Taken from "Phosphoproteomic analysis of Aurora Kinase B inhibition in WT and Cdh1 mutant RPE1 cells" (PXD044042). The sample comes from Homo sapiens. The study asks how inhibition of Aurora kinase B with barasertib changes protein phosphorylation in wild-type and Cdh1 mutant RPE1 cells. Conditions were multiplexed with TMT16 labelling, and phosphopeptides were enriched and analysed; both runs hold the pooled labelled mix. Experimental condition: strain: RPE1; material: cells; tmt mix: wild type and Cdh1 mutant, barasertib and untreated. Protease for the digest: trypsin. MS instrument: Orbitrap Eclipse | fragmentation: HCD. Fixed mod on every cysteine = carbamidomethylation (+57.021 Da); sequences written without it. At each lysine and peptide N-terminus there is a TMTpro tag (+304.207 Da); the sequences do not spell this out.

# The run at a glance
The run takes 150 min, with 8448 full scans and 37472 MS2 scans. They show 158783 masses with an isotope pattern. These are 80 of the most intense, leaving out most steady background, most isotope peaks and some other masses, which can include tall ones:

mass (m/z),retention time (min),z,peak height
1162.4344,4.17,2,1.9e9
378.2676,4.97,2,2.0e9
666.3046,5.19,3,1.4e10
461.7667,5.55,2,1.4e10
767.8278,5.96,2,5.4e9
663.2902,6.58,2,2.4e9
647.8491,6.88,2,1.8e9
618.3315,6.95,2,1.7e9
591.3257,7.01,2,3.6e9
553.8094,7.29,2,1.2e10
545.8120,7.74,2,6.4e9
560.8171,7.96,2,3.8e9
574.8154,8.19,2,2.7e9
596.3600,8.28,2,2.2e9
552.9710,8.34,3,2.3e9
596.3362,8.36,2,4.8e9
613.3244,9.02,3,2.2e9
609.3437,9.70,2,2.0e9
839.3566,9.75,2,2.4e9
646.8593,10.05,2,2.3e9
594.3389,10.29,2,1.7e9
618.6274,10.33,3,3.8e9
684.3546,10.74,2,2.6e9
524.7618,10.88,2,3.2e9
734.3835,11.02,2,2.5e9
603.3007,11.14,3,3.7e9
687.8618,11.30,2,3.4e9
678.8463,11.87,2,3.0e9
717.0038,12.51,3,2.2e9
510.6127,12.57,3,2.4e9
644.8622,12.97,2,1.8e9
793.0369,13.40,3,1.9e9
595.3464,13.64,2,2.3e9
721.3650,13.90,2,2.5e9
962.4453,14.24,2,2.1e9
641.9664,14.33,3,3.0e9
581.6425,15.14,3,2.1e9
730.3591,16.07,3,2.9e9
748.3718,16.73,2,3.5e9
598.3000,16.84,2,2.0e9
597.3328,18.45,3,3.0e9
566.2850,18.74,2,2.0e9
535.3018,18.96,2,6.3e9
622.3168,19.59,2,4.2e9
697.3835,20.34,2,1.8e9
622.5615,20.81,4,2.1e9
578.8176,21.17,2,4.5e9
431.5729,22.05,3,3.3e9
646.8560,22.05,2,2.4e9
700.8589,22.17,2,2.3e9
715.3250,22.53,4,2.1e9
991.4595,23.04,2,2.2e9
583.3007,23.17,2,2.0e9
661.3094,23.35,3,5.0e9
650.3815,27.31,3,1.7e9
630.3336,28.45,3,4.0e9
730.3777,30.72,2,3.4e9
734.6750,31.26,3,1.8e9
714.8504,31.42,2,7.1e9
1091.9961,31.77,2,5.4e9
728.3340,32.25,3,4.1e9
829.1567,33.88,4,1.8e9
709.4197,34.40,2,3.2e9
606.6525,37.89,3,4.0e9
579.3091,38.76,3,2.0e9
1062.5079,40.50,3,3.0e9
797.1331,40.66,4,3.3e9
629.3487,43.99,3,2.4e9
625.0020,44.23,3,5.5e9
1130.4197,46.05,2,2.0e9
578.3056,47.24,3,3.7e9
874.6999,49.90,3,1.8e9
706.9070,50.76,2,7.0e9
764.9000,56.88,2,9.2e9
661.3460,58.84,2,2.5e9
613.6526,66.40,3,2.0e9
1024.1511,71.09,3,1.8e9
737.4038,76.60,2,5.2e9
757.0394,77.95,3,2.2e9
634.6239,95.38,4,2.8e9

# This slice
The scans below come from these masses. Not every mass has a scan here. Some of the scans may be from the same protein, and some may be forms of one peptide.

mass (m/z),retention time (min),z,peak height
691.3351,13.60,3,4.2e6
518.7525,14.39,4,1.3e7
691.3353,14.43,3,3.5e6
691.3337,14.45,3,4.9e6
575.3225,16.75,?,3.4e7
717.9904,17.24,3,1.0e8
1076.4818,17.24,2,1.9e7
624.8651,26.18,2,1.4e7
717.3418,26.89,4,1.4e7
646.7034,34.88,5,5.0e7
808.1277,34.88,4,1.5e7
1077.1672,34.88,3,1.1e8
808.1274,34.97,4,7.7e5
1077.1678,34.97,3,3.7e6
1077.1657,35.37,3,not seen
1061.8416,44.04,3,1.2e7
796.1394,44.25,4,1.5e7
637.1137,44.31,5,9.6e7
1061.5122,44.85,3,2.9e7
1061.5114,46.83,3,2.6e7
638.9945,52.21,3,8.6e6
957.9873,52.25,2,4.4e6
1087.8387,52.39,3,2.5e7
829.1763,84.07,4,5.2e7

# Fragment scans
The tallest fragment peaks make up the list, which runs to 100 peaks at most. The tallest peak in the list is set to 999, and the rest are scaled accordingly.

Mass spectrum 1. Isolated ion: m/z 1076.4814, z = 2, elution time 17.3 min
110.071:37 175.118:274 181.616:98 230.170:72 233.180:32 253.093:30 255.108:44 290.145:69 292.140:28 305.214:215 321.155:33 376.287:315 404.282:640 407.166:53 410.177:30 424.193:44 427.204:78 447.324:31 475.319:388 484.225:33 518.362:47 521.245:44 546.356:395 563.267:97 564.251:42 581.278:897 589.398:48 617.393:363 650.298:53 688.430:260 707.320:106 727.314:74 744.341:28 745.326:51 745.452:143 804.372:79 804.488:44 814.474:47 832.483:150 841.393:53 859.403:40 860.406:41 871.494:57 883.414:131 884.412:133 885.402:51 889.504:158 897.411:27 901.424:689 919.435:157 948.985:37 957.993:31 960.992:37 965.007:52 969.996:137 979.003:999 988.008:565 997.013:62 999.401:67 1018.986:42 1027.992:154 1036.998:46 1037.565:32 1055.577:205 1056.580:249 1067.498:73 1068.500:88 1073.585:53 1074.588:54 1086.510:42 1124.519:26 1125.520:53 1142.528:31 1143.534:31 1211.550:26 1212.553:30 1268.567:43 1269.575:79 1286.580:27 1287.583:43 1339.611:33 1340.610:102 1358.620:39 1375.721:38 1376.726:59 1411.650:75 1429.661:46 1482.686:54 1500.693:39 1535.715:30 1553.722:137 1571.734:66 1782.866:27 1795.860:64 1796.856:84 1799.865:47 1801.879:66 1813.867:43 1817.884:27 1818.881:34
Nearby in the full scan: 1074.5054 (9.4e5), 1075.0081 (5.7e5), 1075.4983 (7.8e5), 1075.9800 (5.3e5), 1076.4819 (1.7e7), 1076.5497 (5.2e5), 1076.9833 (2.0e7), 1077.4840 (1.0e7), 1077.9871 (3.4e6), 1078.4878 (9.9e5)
What each peak is: 175.118 [y1], 290.145 [y2], 427.204 [y3], 484.225 [y4], 581.278 [y5], 999.401 [y9], 404.282 [b1], 475.319 [b2], 546.356 [b3], 617.393 [b4], 688.430 [b5], 745.452 [b6], 832.483 [b7], 889.504 [b8], 410.177 [y3-NH3], 563.267 [y5-H2O], 564.251 [y5-NH3], 650.298 [y6-H3PO4], 707.320 [y7-H3PO4], 804.372 [y8-H3PO4], 901.424 [y9-H3PO4], 814.474 [b7-H2O], 871.494 [b8-H2O], 1055.577 [b10-H3PO4], 376.287 [a1], 447.324 [a2], 518.362 [a3], 589.398 [a4], 804.488 [a7], 253.093 [internal HD], 292.140 [internal PGH], 407.166 [internal PGHD], 110.071 [immonium H], 305.214 [cleaved tag], 1056.580 [b10-H3PO4 isotope]
Ranked matches:
#1 VAAAAGSGPS[Phospho]PPGS[Phospho]PGHDR: 99%
Source protein: Phosphatidylinositol 4-kinase type 2-alpha (PI4K2A, Q9BTU6)

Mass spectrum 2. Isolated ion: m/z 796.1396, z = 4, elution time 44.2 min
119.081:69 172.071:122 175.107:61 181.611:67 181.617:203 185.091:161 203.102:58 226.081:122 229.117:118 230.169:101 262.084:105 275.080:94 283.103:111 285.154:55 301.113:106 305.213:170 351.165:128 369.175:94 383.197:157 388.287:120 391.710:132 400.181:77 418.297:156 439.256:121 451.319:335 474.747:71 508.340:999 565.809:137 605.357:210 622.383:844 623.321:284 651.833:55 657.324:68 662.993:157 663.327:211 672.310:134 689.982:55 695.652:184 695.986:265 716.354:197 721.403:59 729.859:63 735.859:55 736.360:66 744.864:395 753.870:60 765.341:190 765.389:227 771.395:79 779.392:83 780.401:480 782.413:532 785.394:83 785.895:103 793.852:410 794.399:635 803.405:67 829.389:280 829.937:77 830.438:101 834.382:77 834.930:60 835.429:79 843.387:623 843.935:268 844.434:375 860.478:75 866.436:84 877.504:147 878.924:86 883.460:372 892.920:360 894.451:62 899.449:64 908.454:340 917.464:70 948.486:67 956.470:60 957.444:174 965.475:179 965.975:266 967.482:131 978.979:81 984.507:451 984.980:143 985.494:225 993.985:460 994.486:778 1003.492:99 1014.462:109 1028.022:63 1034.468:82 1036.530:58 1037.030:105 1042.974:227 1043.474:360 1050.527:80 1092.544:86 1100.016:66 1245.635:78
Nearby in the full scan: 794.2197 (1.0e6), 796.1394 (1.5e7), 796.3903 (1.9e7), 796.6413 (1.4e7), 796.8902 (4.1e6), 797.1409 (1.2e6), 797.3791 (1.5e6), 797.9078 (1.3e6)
What each peak is: 451.319 [y1], 508.340 [y2], 622.383 [y3], 782.413 [y4], 391.710 [y4++], 883.460 [y5], 984.507 [y6], 418.297 [b1], 721.403 [b4], 877.504 [b5], 439.256 [b5++], 672.310 [b9++], 765.341 [b11++], 793.852 [b12++], 843.387 [b13++], 892.920 [b14++], 957.444 [b15++], 1014.462 [b16++], 1042.974 [b17++], 605.357 [y3-NH3], 765.389 [y4-NH3], 383.197 [y4-NH3++], 866.436 [y5-NH3], 967.482 [y6-NH3], 860.478 [b5-NH3], 565.809 [b8-H3PO4++], 1245.635 [b9-H3PO4], 623.321 [b9-H3PO4++], 651.833 [b10-H3PO4++], 716.354 [b11-H3PO4++], 744.864 [b12-H3PO4++], 794.399 [b13-H3PO4++], 834.382 [b13-H2O++], 843.935 [b14-H3PO4++], 908.454 [b15-H3PO4++], 965.475 [b16-H3PO4++], 993.985 [b17-H3PO4++], 1034.468 [b17-NH3++], 1050.527 [b18-H3PO4++], 172.071 [internal NG], 175.107 [internal TT-CO], 185.091 [internal TT-H2O], 203.102 [internal TT], 229.117 [internal VE], 262.084 [internal TC], 275.080 [internal CN], 283.103 [internal ENG-H2O], 285.154 [internal NGI], 301.113 [internal ENG], 400.181 [internal VENG], 305.213 [cleaved tag], 844.434 [b14-H3PO4++ isotope], 965.975 [b16-H3PO4++ isotope], 994.486 [b17-H3PO4++ isotope], 1043.474 [b17++ isotope]
Ranked matches:
#1 LSSERPS[Phospho]SDGEGVVENGITTCNGK: 60%
#2 LSSERPSS[Phospho]DGEGVVENGITTCNGK: 35%
The peaks do not settle the modification site.
Source protein: Actin filament-associated protein 1 (AFAP1, Q8N556)

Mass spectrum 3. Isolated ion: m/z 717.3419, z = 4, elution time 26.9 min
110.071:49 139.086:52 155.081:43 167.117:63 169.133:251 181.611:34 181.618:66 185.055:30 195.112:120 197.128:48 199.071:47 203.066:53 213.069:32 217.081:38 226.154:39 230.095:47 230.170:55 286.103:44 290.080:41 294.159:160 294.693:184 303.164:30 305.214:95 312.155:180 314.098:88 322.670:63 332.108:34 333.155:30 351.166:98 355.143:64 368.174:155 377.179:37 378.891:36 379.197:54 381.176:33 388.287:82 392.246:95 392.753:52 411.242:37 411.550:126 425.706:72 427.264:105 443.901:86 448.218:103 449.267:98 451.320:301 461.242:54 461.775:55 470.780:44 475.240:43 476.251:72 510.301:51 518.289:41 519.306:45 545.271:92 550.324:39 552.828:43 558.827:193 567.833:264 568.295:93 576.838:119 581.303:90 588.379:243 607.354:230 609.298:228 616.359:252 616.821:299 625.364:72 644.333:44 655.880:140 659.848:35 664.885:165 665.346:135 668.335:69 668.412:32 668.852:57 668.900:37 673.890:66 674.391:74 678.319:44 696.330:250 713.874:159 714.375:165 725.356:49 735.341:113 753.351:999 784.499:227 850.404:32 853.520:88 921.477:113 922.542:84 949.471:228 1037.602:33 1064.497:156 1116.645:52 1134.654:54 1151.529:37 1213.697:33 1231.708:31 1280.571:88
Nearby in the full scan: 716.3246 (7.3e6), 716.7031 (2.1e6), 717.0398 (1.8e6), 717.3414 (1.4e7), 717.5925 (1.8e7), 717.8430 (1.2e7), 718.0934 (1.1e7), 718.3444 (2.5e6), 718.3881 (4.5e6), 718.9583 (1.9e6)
What each peak is: 451.320 [y1], 588.379 [y2], 294.693 [y2++], 784.499 [y4], 392.753 [y4++], 476.251 [y5++], 568.295 [y7++], 379.197 [y7+++], 616.821 [y8++], 411.550 [y8+++], 665.346 [y9++], 443.901 [y9+++], 713.874 [y10++], 392.246 [b1], 449.267 [b2], 609.298 [b3], 696.330 [b4], 753.351 [b5], 850.404 [b6], 949.471 [b7], 1064.497 [b8], 1151.529 [b9], 1280.571 [b10], 853.520 [y5-H3PO4], 427.264 [y5-H3PO4++], 470.780 [y6-H3PO4++], 1037.602 [y7-H3PO4], 519.306 [y7-H3PO4++], 1134.654 [y8-H3PO4], 567.833 [y8-H3PO4++], 1231.708 [y9-H3PO4], 616.359 [y9-H3PO4++], 664.885 [y10-H3PO4++], 678.319 [b4-H2O], 735.341 [b5-H2O], 581.303 [a3], 668.335 [a4], 725.356 [a5], 921.477 [a7], 155.081 [internal GP], 167.117 [internal PP-CO], 169.133 [internal PV-CO], 185.055 [internal DS-H2O], 195.112 [internal PP], 197.128 [internal PV], 199.071 [internal SE-H2O], 203.066 [internal DS], 217.081 [internal SE], 290.080 [internal EC], 312.155 [internal PVD], 314.098 [internal DSE-H2O], 332.108 [internal DSE], 355.143 [internal CPP], 110.071 [immonium H], 305.214 [cleaved tag], 714.375 [y10++ isotope]
Ranked matches:
#1 SGCSGPVDSECPPPPSS[Phospho]PVHK: 99%
Source protein: Actin filament-associated protein 1 (AFAP1, Q8N556)

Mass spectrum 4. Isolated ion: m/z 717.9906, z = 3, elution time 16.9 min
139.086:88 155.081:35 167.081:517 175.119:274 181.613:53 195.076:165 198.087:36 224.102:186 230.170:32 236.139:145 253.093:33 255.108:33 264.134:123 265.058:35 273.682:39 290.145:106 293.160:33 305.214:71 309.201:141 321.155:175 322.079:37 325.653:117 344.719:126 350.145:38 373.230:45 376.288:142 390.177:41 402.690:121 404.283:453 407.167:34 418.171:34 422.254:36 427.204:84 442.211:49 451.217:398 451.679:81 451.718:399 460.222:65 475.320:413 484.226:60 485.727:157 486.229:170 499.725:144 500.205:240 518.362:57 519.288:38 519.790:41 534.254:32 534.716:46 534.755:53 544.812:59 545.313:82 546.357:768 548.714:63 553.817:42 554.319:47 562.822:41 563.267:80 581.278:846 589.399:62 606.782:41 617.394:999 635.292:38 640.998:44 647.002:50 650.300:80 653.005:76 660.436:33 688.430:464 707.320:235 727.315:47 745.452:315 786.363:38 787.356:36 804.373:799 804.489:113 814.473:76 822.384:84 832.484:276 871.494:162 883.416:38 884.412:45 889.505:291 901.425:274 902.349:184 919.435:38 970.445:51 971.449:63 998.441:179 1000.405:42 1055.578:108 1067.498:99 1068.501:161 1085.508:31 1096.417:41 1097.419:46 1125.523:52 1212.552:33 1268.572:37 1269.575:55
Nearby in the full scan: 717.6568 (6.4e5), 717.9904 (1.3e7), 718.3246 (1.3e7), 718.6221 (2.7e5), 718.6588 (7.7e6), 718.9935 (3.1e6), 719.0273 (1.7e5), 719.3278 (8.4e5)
The same neutral mass as scan 1, at another charge and at about the same time. Shared peaks include scan 1's b6, b7, b8, y1, y2, y3, y4 and y5.
What each peak is: 175.119 [y1], 290.145 [y2], 427.204 [y3], 484.226 [y4], 581.278 [y5], 902.349 [y8], 451.679 [y8++], 500.205 [y9++], 404.283 [b1], 475.320 [b2], 546.357 [b3], 617.394 [b4], 688.430 [b5], 745.452 [b6], 832.484 [b7], 889.505 [b8], 563.267 [y5-H2O], 650.300 [y6-H3PO4], 325.653 [y6-H3PO4++], 707.320 [y7-H3PO4], 804.373 [y8-H3PO4], 402.690 [y8-H3PO4++], 901.425 [y9-H3PO4], 451.217 [y9-H3PO4++], 534.716 [y10-H3PO4++], 814.473 [b7-H2O], 871.494 [b8-H2O], 1055.578 [b10-H3PO4], 376.288 [a1], 518.362 [a3], 589.399 [a4], 660.436 [a5], 804.489 [a7], 155.081 [internal GP], 253.093 [internal HD], 265.058 [internal PS[Phospho]], 322.079 [internal GPS[Phospho]], 407.167 [internal PGHD], 305.214 [cleaved tag], 451.718 [y9-H3PO4++ isotope]
Ranked matches:
#1 VAAAAGSGPS[Phospho]PPGS[Phospho]PGHDR: 99%
Source protein: Phosphatidylinositol 4-kinase type 2-alpha (PI4K2A, Q9BTU6)

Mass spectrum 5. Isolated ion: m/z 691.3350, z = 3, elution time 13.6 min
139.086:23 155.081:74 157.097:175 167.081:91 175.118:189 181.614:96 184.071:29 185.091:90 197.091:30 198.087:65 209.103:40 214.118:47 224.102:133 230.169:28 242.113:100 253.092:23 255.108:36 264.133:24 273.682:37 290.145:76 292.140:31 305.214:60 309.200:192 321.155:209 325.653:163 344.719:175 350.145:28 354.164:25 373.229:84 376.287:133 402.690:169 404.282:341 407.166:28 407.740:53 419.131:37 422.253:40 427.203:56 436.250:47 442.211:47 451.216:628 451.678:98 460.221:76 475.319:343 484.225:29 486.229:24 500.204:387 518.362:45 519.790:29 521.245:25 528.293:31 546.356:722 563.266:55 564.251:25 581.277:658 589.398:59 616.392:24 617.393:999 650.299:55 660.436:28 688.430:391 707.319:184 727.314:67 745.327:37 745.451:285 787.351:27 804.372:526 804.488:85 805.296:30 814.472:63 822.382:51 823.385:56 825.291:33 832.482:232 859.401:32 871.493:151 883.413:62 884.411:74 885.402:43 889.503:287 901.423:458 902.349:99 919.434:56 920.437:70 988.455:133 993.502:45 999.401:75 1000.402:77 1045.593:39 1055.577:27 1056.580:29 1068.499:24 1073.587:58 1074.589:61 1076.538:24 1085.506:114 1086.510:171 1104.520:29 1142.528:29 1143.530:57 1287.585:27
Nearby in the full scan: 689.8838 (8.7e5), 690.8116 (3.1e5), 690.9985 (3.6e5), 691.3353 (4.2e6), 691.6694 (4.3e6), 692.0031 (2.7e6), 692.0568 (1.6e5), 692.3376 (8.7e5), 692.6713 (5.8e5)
Relative to scan 1, the neutral mass is about 79.97 Da lighter. Recurring here: scan 1's b7, b8, y1, y2, y3, y4, y5 and y9.
What each peak is: 175.118 [y1], 290.145 [y2], 427.203 [y3], 484.225 [y4], 581.277 [y5], 805.296 [y7], 902.349 [y8], 451.678 [y8++], 999.401 [y9], 500.204 [y9++], 404.282 [b1], 475.319 [b2], 546.356 [b3], 617.393 [b4], 688.430 [b5], 745.451 [b6], 832.482 [b7], 889.503 [b8], 1073.587 [b10], 563.266 [y5-H2O], 564.251 [y5-NH3], 650.299 [y6-H3PO4], 325.653 [y6-H3PO4++], 707.319 [y7-H3PO4], 354.164 [y7-H3PO4++], 804.372 [y8-H3PO4], 402.690 [y8-H3PO4++], 901.423 [y9-H3PO4], 451.216 [y9-H3PO4++], 988.455 [y10-H3PO4], 1085.506 [y11-H3PO4], 1142.528 [y12-H3PO4], 814.472 [b7-H2O], 871.493 [b8-H2O], 1055.577 [b10-H2O], 376.287 [a1], 518.362 [a3], 589.398 [a4], 660.436 [a5], 804.488 [a7], 1045.593 [a10], 155.081 [internal GP], 157.097 [internal PS-CO], 167.081 [internal PS-H2O], 185.091 [internal PS], 214.118 [internal AAA], 224.102 [internal SGP-H2O], 242.113 [internal SGP], 253.092 [internal HD], 292.140 [internal PGH], 407.166 [internal PGHD], 419.131 [internal PPGS[Phospho]], 305.214 [cleaved tag], 1000.402 [y9 isotope], 1056.580 [b10-H2O isotope], 1074.589 [b10 isotope]
Ranked matches:
#1 VAAAAGSGPSPPGS[Phospho]PGHDR: 99%
Source protein: Phosphatidylinositol 4-kinase type 2-alpha (PI4K2A, Q9BTU6)

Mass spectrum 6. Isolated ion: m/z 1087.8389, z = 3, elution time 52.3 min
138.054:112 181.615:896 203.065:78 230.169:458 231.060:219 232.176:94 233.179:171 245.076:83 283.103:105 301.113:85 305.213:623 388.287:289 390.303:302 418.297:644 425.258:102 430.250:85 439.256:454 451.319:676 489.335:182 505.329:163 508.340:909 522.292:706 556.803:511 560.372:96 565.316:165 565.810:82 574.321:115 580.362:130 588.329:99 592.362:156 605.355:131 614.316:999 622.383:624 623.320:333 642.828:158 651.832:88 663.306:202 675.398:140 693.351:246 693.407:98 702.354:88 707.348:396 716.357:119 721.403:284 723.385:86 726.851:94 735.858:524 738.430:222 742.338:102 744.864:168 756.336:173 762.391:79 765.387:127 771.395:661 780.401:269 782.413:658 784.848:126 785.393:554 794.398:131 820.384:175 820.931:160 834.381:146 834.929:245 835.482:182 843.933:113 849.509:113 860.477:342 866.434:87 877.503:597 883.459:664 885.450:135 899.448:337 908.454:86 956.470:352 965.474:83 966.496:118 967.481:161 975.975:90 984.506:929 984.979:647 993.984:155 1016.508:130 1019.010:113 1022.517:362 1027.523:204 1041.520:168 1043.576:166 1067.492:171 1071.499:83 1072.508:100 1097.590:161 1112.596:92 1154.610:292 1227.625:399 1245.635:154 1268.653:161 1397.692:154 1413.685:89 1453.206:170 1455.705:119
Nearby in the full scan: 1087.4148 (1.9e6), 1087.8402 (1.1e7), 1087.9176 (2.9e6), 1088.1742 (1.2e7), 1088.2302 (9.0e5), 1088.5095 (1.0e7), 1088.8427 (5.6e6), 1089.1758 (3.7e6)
What each peak is: 451.319 [y1], 508.340 [y2], 622.383 [y3], 782.413 [y4], 883.459 [y5], 984.506 [y6], 1097.590 [y7], 1154.610 [y8], 1268.653 [y9], 1397.692 [y10], 418.297 [b1], 505.329 [b2], 592.362 [b3], 721.403 [b4], 877.503 [b5], 439.256 [b5++], 605.355 [y3-NH3], 765.387 [y4-NH3], 866.434 [y5-NH3], 966.496 [y6-H2O], 967.481 [y6-NH3], 860.477 [b5-NH3], 430.250 [b5-H2O++], 1043.576 [b7-H3PO4], 522.292 [b7-H3PO4++], 663.306 [b9-H3PO4++], 756.336 [b11-H3PO4++], 784.848 [b12-H3PO4++], 834.381 [b13-H3PO4++], 390.303 [a1], 693.407 [a4], 849.509 [a5], 283.103 [internal ENG-H2O], 301.113 [internal ENG], 305.213 [cleaved tag]
Ranked matches:
#1 LSSERPS[Phospho]S[Phospho]DGEGVVENGITTCNGK: 70%
#2 LSSERPS[Phospho]SDGEGVVENGIT[Phospho]TCNGK: 25%
The peaks do not settle the modification site.
Source protein: Actin filament-associated protein 1 (AFAP1, Q8N556)

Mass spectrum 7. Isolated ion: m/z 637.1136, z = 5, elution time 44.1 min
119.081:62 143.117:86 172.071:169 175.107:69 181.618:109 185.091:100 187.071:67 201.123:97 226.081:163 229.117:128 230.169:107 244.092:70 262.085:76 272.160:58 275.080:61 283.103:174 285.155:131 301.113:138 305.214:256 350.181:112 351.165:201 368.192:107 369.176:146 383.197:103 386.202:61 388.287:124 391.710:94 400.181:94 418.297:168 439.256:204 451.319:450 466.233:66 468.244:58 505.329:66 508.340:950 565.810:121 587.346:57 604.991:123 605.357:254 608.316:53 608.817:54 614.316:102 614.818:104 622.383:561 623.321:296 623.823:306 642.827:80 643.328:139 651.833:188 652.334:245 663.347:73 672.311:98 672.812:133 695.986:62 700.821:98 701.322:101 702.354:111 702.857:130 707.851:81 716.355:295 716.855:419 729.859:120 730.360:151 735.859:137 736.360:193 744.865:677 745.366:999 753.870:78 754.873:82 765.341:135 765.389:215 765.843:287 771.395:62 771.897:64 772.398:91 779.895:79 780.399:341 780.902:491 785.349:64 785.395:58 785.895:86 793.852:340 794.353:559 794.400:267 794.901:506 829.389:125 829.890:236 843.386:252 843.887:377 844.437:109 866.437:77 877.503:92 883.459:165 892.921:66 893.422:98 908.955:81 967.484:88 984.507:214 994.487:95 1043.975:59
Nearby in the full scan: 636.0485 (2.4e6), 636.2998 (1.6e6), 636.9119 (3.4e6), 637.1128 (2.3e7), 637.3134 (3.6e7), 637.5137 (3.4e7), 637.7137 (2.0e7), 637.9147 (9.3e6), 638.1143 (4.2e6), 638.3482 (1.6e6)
What each peak is: 451.319 [y1], 508.340 [y2], 622.383 [y3], 391.710 [y4++], 883.459 [y5], 984.507 [y6], 418.297 [b1], 505.329 [b2], 877.503 [b5], 439.256 [b5++], 672.311 [b9++], 700.821 [b10++], 765.341 [b11++], 793.852 [b12++], 843.386 [b13++], 892.921 [b14++], 605.357 [y3-NH3], 765.389 [y4-NH3], 383.197 [y4-NH3++], 866.437 [y5-NH3], 967.484 [y6-NH3], 565.810 [b8-H3PO4++], 623.321 [b9-H3PO4++], 651.833 [b10-H3PO4++], 716.355 [b11-H3PO4++], 744.865 [b12-H3PO4++], 794.400 [b13-H3PO4++], 226.081 [internal GEG-H2O], 244.092 [internal GEG], 272.160 [internal GIT], 283.103 [internal ENG-H2O], 285.155 [internal NGI], 301.113 [internal ENG], 386.202 [internal NGIT], 400.181 [internal VENG], 305.214 [cleaved tag], 623.823 [b9-H3PO4++ isotope], 652.334 [b10-H3PO4++ isotope], 672.812 [b9++ isotope], 701.322 [b10++ isotope], 716.855 [b11-H3PO4++ isotope], 745.366 [b12-H3PO4++ isotope], 794.353 [b12++ isotope], 794.901 [b13-H3PO4++ isotope], 843.887 [b13++ isotope], 893.422 [b14++ isotope]
Ranked matches:
#1 LSSERPSS[Phospho]DGEGVVENGITTCNGK: 50%
#2 LSSERPS[Phospho]SDGEGVVENGITTCNGK: 50%
The peaks do not settle the modification site.
Source protein: Actin filament-associated protein 1 (AFAP1, Q8N556)

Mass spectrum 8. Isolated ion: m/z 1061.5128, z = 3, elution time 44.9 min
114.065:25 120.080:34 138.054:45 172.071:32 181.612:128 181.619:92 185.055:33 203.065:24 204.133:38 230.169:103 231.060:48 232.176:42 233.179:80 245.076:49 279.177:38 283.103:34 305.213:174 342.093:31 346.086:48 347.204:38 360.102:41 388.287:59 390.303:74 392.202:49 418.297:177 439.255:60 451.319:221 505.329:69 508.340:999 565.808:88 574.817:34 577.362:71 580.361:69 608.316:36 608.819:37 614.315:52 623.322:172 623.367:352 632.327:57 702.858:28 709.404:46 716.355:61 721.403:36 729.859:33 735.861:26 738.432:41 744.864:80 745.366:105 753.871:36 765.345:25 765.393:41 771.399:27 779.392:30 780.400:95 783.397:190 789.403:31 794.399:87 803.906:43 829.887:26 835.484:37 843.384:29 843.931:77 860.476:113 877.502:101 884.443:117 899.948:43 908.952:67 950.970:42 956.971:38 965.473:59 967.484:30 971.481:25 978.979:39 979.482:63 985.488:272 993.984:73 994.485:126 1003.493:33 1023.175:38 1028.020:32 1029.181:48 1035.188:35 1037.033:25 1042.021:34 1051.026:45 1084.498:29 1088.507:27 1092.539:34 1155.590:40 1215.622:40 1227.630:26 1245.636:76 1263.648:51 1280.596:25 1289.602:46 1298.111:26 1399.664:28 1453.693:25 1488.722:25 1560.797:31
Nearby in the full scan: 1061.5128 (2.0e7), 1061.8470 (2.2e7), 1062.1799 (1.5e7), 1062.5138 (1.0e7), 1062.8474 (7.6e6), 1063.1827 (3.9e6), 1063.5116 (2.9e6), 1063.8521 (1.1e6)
What each peak is: 451.319 [y1], 508.340 [y2], 623.367 [y3], 783.397 [y4], 392.202 [y4++], 884.443 [y5], 418.297 [b1], 505.329 [b2], 721.403 [b4], 877.502 [b5], 439.255 [b5++], 574.817 [b8++], 1263.648 [b9], 632.327 [b9++], 753.871 [b12++], 967.484 [y6-H3PO4], 829.887 [y12-H2O++], 860.476 [b5-NH3], 565.808 [b8-H2O++], 1245.636 [b9-H2O], 623.322 [b9-H2O++], 716.355 [b11-H2O++], 1488.722 [b12-H2O], 744.864 [b12-H2O++], 794.399 [b13-H2O++], 843.931 [b14-H2O++], 908.952 [b15-NH3++], 965.473 [b16-H2O++], 993.984 [b17-H2O++], 994.485 [b17-NH3++], 1051.026 [b18-NH3++], 390.303 [a1], 172.071 [internal NG], 185.055 [internal SD-H2O], 203.065 [internal SD], 305.213 [cleaved tag], 745.366 [b12-H2O++ isotope]
Ranked matches:
#1 LSSERPSSDGEGVVENGIT[Phospho]TCN[Deamidated]GK: 65%
#2 LSSERPSS[Phospho]DGEGVVENGITTCNGK at M+1: 10%
#3 LSSERPS[Phospho]SDGEGVVENGITTCNGK at M+1: 5%
#4 other: 20%
Source protein: Actin filament-associated protein 1 (AFAP1, Q8N556)

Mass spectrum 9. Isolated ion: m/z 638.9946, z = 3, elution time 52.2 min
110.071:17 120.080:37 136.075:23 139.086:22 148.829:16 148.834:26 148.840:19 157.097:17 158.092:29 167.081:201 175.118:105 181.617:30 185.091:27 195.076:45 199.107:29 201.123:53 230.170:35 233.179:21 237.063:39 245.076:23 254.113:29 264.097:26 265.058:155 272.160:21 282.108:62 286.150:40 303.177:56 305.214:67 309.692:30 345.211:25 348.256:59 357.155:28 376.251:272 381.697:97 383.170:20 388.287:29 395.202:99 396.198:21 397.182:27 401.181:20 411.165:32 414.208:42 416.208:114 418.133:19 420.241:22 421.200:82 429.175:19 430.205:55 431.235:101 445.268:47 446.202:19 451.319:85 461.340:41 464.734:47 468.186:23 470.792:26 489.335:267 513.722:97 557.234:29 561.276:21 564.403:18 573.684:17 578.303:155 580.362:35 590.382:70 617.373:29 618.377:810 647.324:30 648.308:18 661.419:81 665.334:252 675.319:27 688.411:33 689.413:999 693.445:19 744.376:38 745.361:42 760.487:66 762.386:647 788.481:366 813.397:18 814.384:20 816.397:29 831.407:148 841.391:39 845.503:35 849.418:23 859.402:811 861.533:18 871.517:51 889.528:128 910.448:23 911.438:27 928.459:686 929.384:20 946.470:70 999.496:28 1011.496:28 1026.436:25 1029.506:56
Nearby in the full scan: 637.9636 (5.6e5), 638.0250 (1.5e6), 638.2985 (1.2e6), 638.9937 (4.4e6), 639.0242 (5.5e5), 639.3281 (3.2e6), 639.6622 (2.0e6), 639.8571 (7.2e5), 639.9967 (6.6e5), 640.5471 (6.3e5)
What each peak is: 175.118 [y1], 303.177 [y2], 431.235 [y3], 578.303 [y4], 665.334 [y5], 762.386 [y6], 381.697 [y6++], 929.384 [y7], 1026.436 [y8], 513.722 [y8++], 376.251 [b1], 489.335 [b2], 618.377 [b3], 689.413 [b4], 788.481 [b5], 889.528 [b6], 158.092 [y1-NH3], 286.150 [y2-NH3], 414.208 [y3-NH3], 561.276 [y4-NH3], 647.324 [y5-H2O], 648.308 [y5-NH3], 744.376 [y6-H2O], 745.361 [y6-NH3], 831.407 [y7-H3PO4], 416.208 [y7-H3PO4++], 928.459 [y8-H3PO4], 464.734 [y8-H3PO4++], 1029.506 [y9-H3PO4], 871.517 [b6-H2O], 348.256 [a1], 461.340 [a2], 590.382 [a3], 661.419 [a4], 760.487 [a5], 861.533 [a6], 157.097 [internal PS-CO], 167.081 [internal PS-H2O], 185.091 [internal PS], 199.107 [internal TP], 201.123 [internal VT], 237.063 [internal PS[Phospho]-CO], 265.058 [internal PS[Phospho]], 272.160 [internal AVT], 120.080 [immonium F], 305.214 [cleaved tag]
Ranked matches:
#1 ALEAVTPS[Phospho]PSFQQR: 99%
Source protein: DCC-interacting protein 13-alpha (APPL1, Q9UKG1)

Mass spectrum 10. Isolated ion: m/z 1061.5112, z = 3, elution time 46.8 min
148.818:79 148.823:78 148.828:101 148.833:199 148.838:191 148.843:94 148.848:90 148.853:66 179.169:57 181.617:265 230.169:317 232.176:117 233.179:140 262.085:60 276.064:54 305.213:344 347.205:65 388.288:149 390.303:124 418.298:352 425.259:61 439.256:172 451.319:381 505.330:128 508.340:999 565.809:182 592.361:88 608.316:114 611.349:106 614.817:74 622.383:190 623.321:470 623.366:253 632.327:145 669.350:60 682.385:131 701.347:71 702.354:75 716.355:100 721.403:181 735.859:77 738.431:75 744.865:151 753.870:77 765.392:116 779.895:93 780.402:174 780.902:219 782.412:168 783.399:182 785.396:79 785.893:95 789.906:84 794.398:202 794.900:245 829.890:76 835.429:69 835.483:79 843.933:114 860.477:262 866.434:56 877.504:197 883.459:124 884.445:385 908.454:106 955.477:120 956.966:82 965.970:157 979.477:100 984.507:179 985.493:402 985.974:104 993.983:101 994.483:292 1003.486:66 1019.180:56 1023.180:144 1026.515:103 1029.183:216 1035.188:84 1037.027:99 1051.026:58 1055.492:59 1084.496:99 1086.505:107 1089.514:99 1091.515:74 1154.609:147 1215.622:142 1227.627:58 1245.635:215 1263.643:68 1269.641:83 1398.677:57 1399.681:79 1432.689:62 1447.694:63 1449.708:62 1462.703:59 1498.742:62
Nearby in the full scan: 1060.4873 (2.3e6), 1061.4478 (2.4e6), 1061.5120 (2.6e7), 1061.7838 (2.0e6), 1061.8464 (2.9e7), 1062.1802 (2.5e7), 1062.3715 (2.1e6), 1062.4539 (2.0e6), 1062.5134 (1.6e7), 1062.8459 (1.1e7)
What each peak is: 451.319 [y1], 508.340 [y2], 622.383 [y3], 782.412 [y4], 883.459 [y5], 984.507 [y6], 1154.609 [y8], 418.298 [b1], 505.330 [b2], 592.361 [b3], 721.403 [b4], 877.504 [b5], 439.256 [b5++], 765.392 [y4-NH3], 866.434 [y5-NH3], 789.906 [y12-NH3++], 860.477 [b5-NH3], 565.809 [b8-H3PO4++], 1245.635 [b9-H3PO4], 623.321 [b9-H3PO4++], 716.355 [b11-H3PO4++], 744.865 [b12-H3PO4++], 794.398 [b13-H3PO4++], 843.933 [b14-H3PO4++], 908.454 [b15-H3PO4++], 993.983 [b17-H3PO4++], 390.303 [a1], 305.213 [cleaved tag], 794.900 [b13-H3PO4++ isotope], 994.483 [b17-H3PO4++ isotope]
Ranked matches:
#1 LSSERPSS[Phospho]DGEGVVENGITTCNGK at M+1: 65%
#2 LSSERPS[Phospho]SDGEGVVENGITTCNGK at M+1: 25%
The peaks do not settle the modification site.
Source protein: Actin filament-associated protein 1 (AFAP1, Q8N556)

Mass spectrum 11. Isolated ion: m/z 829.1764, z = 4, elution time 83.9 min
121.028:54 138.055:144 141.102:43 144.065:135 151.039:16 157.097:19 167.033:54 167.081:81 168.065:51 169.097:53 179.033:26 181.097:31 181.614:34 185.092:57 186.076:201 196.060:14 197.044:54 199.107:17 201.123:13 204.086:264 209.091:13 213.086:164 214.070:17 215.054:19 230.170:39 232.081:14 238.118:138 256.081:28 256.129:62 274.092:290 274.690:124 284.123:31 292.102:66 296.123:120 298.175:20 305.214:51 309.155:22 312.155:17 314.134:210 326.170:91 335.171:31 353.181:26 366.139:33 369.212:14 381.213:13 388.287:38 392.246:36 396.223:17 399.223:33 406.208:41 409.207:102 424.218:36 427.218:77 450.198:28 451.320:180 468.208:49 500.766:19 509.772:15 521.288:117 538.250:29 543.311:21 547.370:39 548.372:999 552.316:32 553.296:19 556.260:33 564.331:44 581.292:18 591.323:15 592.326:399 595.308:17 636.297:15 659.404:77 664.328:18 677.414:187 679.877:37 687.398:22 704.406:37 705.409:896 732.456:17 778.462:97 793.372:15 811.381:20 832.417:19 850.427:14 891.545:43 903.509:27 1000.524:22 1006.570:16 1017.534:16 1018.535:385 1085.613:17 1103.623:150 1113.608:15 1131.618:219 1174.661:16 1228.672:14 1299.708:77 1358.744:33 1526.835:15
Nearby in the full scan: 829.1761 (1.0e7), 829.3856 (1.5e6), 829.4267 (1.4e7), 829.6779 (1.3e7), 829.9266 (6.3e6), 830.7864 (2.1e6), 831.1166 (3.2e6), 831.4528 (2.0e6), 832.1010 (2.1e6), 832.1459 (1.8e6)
What each peak is: none
Ranked matches: none found

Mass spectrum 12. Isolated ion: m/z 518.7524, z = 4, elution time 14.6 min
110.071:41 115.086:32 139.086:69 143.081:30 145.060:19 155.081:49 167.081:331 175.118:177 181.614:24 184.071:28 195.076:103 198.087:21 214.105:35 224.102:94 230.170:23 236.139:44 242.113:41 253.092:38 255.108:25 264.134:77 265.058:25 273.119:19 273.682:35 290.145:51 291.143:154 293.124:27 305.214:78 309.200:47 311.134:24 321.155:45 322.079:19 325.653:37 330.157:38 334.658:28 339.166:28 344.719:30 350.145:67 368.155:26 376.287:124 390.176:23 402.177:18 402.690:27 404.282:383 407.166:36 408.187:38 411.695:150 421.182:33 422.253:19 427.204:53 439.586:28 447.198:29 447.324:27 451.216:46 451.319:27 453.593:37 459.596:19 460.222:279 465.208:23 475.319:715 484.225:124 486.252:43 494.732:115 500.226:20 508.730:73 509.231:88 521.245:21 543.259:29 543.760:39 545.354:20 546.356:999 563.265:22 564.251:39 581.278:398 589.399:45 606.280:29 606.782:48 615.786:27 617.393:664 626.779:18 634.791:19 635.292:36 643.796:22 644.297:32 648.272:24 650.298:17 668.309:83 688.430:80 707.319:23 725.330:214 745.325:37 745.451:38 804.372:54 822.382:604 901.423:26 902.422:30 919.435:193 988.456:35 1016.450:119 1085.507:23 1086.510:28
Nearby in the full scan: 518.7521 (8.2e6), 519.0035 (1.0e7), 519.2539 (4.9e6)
The same neutral mass as scan 5, at another charge. A modification may sit on another residue here, which would move the fragments between the two sites. Shared peaks include scan 5's b4, b5, b6, y1, y2, y3, y4 and y5.
What each peak is: 175.118 [y1], 290.145 [y2], 427.204 [y3], 214.105 [y3++], 484.225 [y4], 581.278 [y5], 291.143 [y5++], 668.309 [y6], 334.658 [y6++], 725.330 [y7], 822.382 [y8], 411.695 [y8++], 919.435 [y9], 460.222 [y9++], 404.282 [b1], 475.319 [b2], 546.356 [b3], 617.393 [b4], 688.430 [b5], 745.451 [b6], 273.119 [y2-NH3], 563.265 [y5-H2O], 564.251 [y5-NH3], 650.298 [y6-H2O], 325.653 [y6-H2O++], 707.319 [y7-H2O], 804.372 [y8-H2O], 402.690 [y8-H2O++], 901.423 [y9-H2O], 451.216 [y9-H2O++], 988.456 [y10-H3PO4], 494.732 [y10-H3PO4++], 1085.507 [y11-H3PO4], 543.259 [y11-H3PO4++], 643.796 [y14-H3PO4++], 376.287 [a1], 447.324 [a2], 589.399 [a4], 115.086 [internal AA-CO], 143.081 [internal AA], 145.060 [internal GS], 155.081 [internal GP], 224.102 [internal SGP-H2O], 242.113 [internal SGP], 253.092 [internal HD], 265.058 [internal PS[Phospho]], 322.079 [internal GPS[Phospho]], 339.166 [internal PPGS], 407.166 [internal PGHD], 110.071 [immonium H], 305.214 [cleaved tag], 543.760 [y11-H3PO4++ isotope], 644.297 [y14-H3PO4++ isotope], 902.422 [y9-H2O isotope], 1086.510 [y11-H3PO4 isotope]
Ranked matches:
#1 VAAAAGSGPS[Phospho]PPGSPGHDR: 99%
Source protein: Phosphatidylinositol 4-kinase type 2-alpha (PI4K2A, Q9BTU6)

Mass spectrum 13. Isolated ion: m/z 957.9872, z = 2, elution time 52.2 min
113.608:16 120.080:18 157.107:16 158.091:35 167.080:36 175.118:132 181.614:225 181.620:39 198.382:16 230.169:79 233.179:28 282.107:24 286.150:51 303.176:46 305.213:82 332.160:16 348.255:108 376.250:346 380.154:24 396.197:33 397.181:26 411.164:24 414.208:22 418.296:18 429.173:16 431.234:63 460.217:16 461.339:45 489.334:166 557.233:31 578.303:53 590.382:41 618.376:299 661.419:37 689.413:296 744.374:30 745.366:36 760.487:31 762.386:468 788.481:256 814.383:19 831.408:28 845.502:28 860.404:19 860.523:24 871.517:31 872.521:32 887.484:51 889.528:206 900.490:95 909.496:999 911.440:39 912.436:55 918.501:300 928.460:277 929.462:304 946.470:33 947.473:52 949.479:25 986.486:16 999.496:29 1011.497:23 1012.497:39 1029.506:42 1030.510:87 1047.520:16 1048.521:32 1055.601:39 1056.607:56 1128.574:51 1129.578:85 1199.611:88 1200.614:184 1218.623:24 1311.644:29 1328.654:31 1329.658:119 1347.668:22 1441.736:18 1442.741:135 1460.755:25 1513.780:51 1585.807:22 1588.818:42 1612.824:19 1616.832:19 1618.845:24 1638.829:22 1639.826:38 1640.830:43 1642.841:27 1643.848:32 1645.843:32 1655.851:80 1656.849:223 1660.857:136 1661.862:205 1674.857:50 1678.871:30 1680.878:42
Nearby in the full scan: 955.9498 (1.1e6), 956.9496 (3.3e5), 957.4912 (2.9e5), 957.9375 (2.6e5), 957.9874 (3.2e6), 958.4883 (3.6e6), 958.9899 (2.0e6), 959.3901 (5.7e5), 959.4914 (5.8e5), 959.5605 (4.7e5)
Same neutral mass as scan 9, in a different charge state and at about the same time. Recurring here: scan 9's b4, b5, b6, y1, y2, y3, y4 and y6.
What each peak is: 175.118 [y1], 303.176 [y2], 431.234 [y3], 578.303 [y4], 762.386 [y6], 376.250 [b1], 489.334 [b2], 618.376 [b3], 689.413 [b4], 788.481 [b5], 889.528 [b6], 157.107 [y1-H2O], 158.091 [y1-NH3], 286.150 [y2-NH3], 414.208 [y3-NH3], 744.374 [y6-H2O], 745.366 [y6-NH3], 831.408 [y7-H3PO4], 928.460 [y8-H3PO4], 1029.506 [y9-H3PO4], 1128.574 [y10-H3PO4], 1199.611 [y11-H3PO4], 1328.654 [y12-H3PO4], 1441.736 [y13-H3PO4], 871.517 [b6-H2O], 1055.601 [b8-H3PO4], 348.255 [a1], 461.339 [a2], 590.382 [a3], 661.419 [a4], 760.487 [a5], 332.160 [internal PSF], 460.217 [internal PSFQ], 120.080 [immonium F], 305.213 [cleaved tag], 872.521 [b6-H2O isotope], 929.462 [y8-H3PO4 isotope]
Ranked matches:
#1 ALEAVTPS[Phospho]PSFQQR: 99%
Source protein: DCC-interacting protein 13-alpha (APPL1, Q9UKG1)

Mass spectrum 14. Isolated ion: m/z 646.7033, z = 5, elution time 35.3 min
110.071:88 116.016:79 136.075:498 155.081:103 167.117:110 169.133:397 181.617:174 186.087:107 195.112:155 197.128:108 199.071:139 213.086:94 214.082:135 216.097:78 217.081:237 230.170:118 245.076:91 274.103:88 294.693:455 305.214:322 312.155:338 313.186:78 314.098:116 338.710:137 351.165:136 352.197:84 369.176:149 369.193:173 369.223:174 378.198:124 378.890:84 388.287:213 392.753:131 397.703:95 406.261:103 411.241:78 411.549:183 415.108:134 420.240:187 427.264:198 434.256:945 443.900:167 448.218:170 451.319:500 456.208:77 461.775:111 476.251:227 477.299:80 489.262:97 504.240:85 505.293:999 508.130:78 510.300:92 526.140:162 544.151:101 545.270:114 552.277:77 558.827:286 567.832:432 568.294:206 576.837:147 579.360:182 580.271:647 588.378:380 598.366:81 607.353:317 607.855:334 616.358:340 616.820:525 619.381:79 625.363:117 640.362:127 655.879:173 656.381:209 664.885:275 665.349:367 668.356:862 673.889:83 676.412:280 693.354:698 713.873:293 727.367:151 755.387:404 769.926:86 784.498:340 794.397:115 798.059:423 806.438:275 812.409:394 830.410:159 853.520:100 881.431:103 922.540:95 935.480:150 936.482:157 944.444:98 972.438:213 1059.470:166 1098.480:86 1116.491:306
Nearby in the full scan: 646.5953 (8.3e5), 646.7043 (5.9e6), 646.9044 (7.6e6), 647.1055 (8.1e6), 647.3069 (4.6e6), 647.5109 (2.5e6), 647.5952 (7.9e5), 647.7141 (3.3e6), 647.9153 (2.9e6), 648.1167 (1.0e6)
Compared with scan 3, this peptide measures about 363.14 Da heavier. The peaks in common include scan 3's y4++, y5++, y7++, y8++, y8+++, y9++, y9+++ and y10++. Moved by the same mass: scan 3's b1 to 755.387 (b4 here), b2 to 812.409 (b5 here), b3 to 972.438 (b6 here), b4 to 1059.470 (b7 here), b5 to 1116.491 (b8 here).
What each peak is: 451.319 [y1], 588.378 [y2], 294.693 [y2++], 784.498 [y4], 392.753 [y4++], 476.251 [y5++], 568.294 [y7++], 616.820 [y8++], 411.549 [y8+++], 665.349 [y9++], 443.900 [y9+++], 713.873 [y10++], 434.256 [b1], 505.293 [b2], 668.356 [b3], 755.387 [b4], 812.409 [b5], 972.438 [b6], 1059.470 [b7], 1116.491 [b8], 853.520 [y5-H3PO4], 427.264 [y5-H3PO4++], 567.832 [y8-H3PO4++], 616.358 [y9-H3PO4++], 664.885 [y10-H3PO4++], 794.397 [b5-H2O], 1098.480 [b8-H2O], 406.261 [a1], 477.299 [a2], 640.362 [a3], 944.444 [a6], 155.081 [internal GP], 167.117 [internal PP-CO], 169.133 [internal PV-CO], 195.112 [internal PP], 197.128 [internal PV], 199.071 [internal SE-H2O], 217.081 [internal SE], 312.155 [internal PVD], 369.176 [internal GPVD], 110.071 [immonium H], 136.075 [immonium Y], 305.214 [cleaved tag]
Ranked matches:
#1 EAYSGCSGPVDSECPPPPSS[Phospho]PVHK: 99%
Source protein: Actin filament-associated protein 1 (AFAP1, Q8N556)

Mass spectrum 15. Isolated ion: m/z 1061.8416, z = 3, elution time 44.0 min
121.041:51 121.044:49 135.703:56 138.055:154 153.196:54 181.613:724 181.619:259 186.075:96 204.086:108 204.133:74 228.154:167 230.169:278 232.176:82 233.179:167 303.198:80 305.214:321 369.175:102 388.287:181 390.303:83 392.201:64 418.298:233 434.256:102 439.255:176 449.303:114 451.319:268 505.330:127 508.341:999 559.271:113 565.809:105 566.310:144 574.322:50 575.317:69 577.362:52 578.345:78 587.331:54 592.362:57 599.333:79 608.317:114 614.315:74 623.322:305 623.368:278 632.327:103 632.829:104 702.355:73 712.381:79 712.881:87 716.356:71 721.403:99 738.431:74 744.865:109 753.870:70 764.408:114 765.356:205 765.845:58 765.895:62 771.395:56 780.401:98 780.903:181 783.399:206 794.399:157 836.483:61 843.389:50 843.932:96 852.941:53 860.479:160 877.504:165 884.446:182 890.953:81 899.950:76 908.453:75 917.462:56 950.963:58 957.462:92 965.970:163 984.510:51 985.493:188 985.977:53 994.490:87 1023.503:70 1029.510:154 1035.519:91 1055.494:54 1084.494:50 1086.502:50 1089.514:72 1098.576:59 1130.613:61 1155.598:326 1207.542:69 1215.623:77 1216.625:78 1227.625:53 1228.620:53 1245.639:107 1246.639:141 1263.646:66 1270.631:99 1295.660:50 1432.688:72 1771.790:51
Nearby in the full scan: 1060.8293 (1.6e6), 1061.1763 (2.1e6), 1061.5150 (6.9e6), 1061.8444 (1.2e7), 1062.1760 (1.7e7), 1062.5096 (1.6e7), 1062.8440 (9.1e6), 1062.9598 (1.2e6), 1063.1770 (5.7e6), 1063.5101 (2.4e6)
What each peak is: 451.319 [y1], 508.341 [y2], 623.368 [y3], 783.399 [y4], 392.201 [y4++], 884.446 [y5], 985.493 [y6], 1098.576 [y7], 1155.598 [y8], 418.298 [b1], 505.330 [b2], 592.362 [b3], 721.403 [b4], 877.504 [b5], 439.255 [b5++], 843.389 [b13++], 860.479 [b5-NH3], 1130.613 [b8-H3PO4], 565.809 [b8-H3PO4++], 1245.639 [b9-H3PO4], 623.322 [b9-H3PO4++], 716.356 [b11-H3PO4++], 744.865 [b12-H3PO4++], 794.399 [b13-H3PO4++], 843.932 [b14-H3PO4++], 908.453 [b15-H3PO4++], 390.303 [a1], 305.214 [cleaved tag], 566.310 [b8-H3PO4++ isotope], 1246.639 [b9-H3PO4 isotope]
Ranked matches:
#1 LSSERPS[Phospho]SDGEGVVENGITTCN[Deamidated]GK at M+1: 90%
Source protein: Actin filament-associated protein 1 (AFAP1, Q8N556)

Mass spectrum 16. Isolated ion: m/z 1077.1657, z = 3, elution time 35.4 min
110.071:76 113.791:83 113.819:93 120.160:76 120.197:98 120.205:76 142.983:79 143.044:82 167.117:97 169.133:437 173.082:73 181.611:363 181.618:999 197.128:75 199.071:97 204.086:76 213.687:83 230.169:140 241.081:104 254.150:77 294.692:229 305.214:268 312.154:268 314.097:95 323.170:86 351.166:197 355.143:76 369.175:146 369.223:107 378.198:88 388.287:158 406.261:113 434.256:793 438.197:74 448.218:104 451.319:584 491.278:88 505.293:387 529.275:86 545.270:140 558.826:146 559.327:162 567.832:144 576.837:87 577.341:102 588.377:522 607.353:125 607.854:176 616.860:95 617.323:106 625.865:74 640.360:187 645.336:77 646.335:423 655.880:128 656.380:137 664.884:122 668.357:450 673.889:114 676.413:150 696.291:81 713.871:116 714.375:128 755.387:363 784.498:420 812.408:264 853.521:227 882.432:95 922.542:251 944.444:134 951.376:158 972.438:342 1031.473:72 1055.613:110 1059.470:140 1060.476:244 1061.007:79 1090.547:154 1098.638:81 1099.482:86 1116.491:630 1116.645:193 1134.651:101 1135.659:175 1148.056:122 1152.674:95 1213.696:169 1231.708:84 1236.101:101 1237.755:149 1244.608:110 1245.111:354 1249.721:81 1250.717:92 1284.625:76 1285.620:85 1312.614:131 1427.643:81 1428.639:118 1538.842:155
Same neutral mass as scan 14, at another charge and at about the same time. The peaks in common include scan 14's b6, b7, b8, y1, y2, y2++, y4 and y10++.
What each peak is: 451.319 [y1], 588.377 [y2], 294.692 [y2++], 784.498 [y4], 713.871 [y10++], 434.256 [b1], 505.293 [b2], 668.357 [b3], 755.387 [b4], 812.408 [b5], 972.438 [b6], 1059.470 [b7], 1116.491 [b8], 1312.614 [b10], 1427.643 [b11], 853.521 [y5-H3PO4], 1134.651 [y8-H3PO4], 567.832 [y8-H3PO4++], 1231.708 [y9-H3PO4], 664.884 [y10-H3PO4++], 406.261 [a1], 640.360 [a3], 944.444 [a6], 1031.473 [a7], 1284.625 [a10], 254.150 [internal GPV], 312.154 [internal PVD], 355.143 [internal CPP], 369.175 [internal GPVD], 110.071 [immonium H], 305.214 [cleaved tag], 714.375 [y10++ isotope], 1285.620 [a10 isotope], 1428.639 [b11 isotope]
Ranked matches:
#1 EAYSGCSGPVDSECPPPPSS[Phospho]PVHK: 70%
#2 EAYSGCSGPVDS[Phospho]ECPPPPSSPVHK: 25%
The peaks do not settle the modification site.
Source protein: Actin filament-associated protein 1 (AFAP1, Q8N556)

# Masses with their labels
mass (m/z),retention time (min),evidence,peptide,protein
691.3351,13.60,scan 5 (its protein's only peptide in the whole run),VAAAAGSGPSPPGS[Phospho]PGHDR,PI4K2A (rests on one peptide)
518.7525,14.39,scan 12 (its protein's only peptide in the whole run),VAAAAGSGPS[Phospho]PPGSPGHDR,PI4K2A (rests on one peptide)
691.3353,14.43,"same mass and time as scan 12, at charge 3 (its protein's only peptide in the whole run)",VAAAAGSGPS[Phospho]PPGSPGHDR,PI4K2A (rests on one peptide)
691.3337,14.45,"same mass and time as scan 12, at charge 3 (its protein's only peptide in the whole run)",VAAAAGSGPS[Phospho]PPGSPGHDR,PI4K2A (rests on one peptide)
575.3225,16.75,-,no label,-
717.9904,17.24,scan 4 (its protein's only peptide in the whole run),VAAAAGSGPS[Phospho]PPGS[Phospho]PGHDR,PI4K2A (rests on one peptide)
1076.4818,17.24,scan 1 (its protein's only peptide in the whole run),VAAAAGSGPS[Phospho]PPGS[Phospho]PGHDR,PI4K2A (rests on one peptide)
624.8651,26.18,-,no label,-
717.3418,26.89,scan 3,SGCSGPVDSECPPPPSS[Phospho]PVHK,AFAP1
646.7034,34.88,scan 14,EAYSGCSGPVDSECPPPPSS[Phospho]PVHK,AFAP1
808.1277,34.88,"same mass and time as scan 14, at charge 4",EAYSGCSGPVDSECPPPPSS[Phospho]PVHK,AFAP1
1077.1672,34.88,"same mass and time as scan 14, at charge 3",EAYSGCSGPVDSECPPPPSS[Phospho]PVHK,AFAP1
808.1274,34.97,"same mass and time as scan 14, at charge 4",EAYSGCSGPVDSECPPPPSS[Phospho]PVHK,AFAP1
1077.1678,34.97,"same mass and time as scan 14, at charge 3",EAYSGCSGPVDSECPPPPSS[Phospho]PVHK,AFAP1
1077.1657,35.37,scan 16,EAYSGCSGPVDSECPPPPSS[Phospho]PVHK (site uncertain),AFAP1
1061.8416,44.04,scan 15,LSSERPS[Phospho]SDGEGVVENGITTCN[Deamidated]GK at M+1,AFAP1
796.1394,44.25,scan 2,LSSERPS[Phospho]SDGEGVVENGITTCNGK (site uncertain),AFAP1
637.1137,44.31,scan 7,LSSERPSS[Phospho]DGEGVVENGITTCNGK (site uncertain),AFAP1
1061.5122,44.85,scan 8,LSSERPSSDGEGVVENGIT[Phospho]TCN[Deamidated]GK (modification uncertain),AFAP1
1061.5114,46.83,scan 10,LSSERPSS[Phospho]DGEGVVENGITTCNGK at M+1 (site uncertain),AFAP1
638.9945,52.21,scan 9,ALEAVTPS[Phospho]PSFQQR,APPL1
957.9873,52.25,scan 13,ALEAVTPS[Phospho]PSFQQR,APPL1
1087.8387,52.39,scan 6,LSSERPS[Phospho]S[Phospho]DGEGVVENGITTCNGK (site uncertain),AFAP1
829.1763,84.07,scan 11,no label,-

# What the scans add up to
- Scans 2, 3, 6, 7, 8, 10, 14, 15 and 16: 3 peptides of Actin filament-associated protein 1 (AFAP1, Q8N556). These scans cover residues 246-269 and 276-299 of its 730 residues.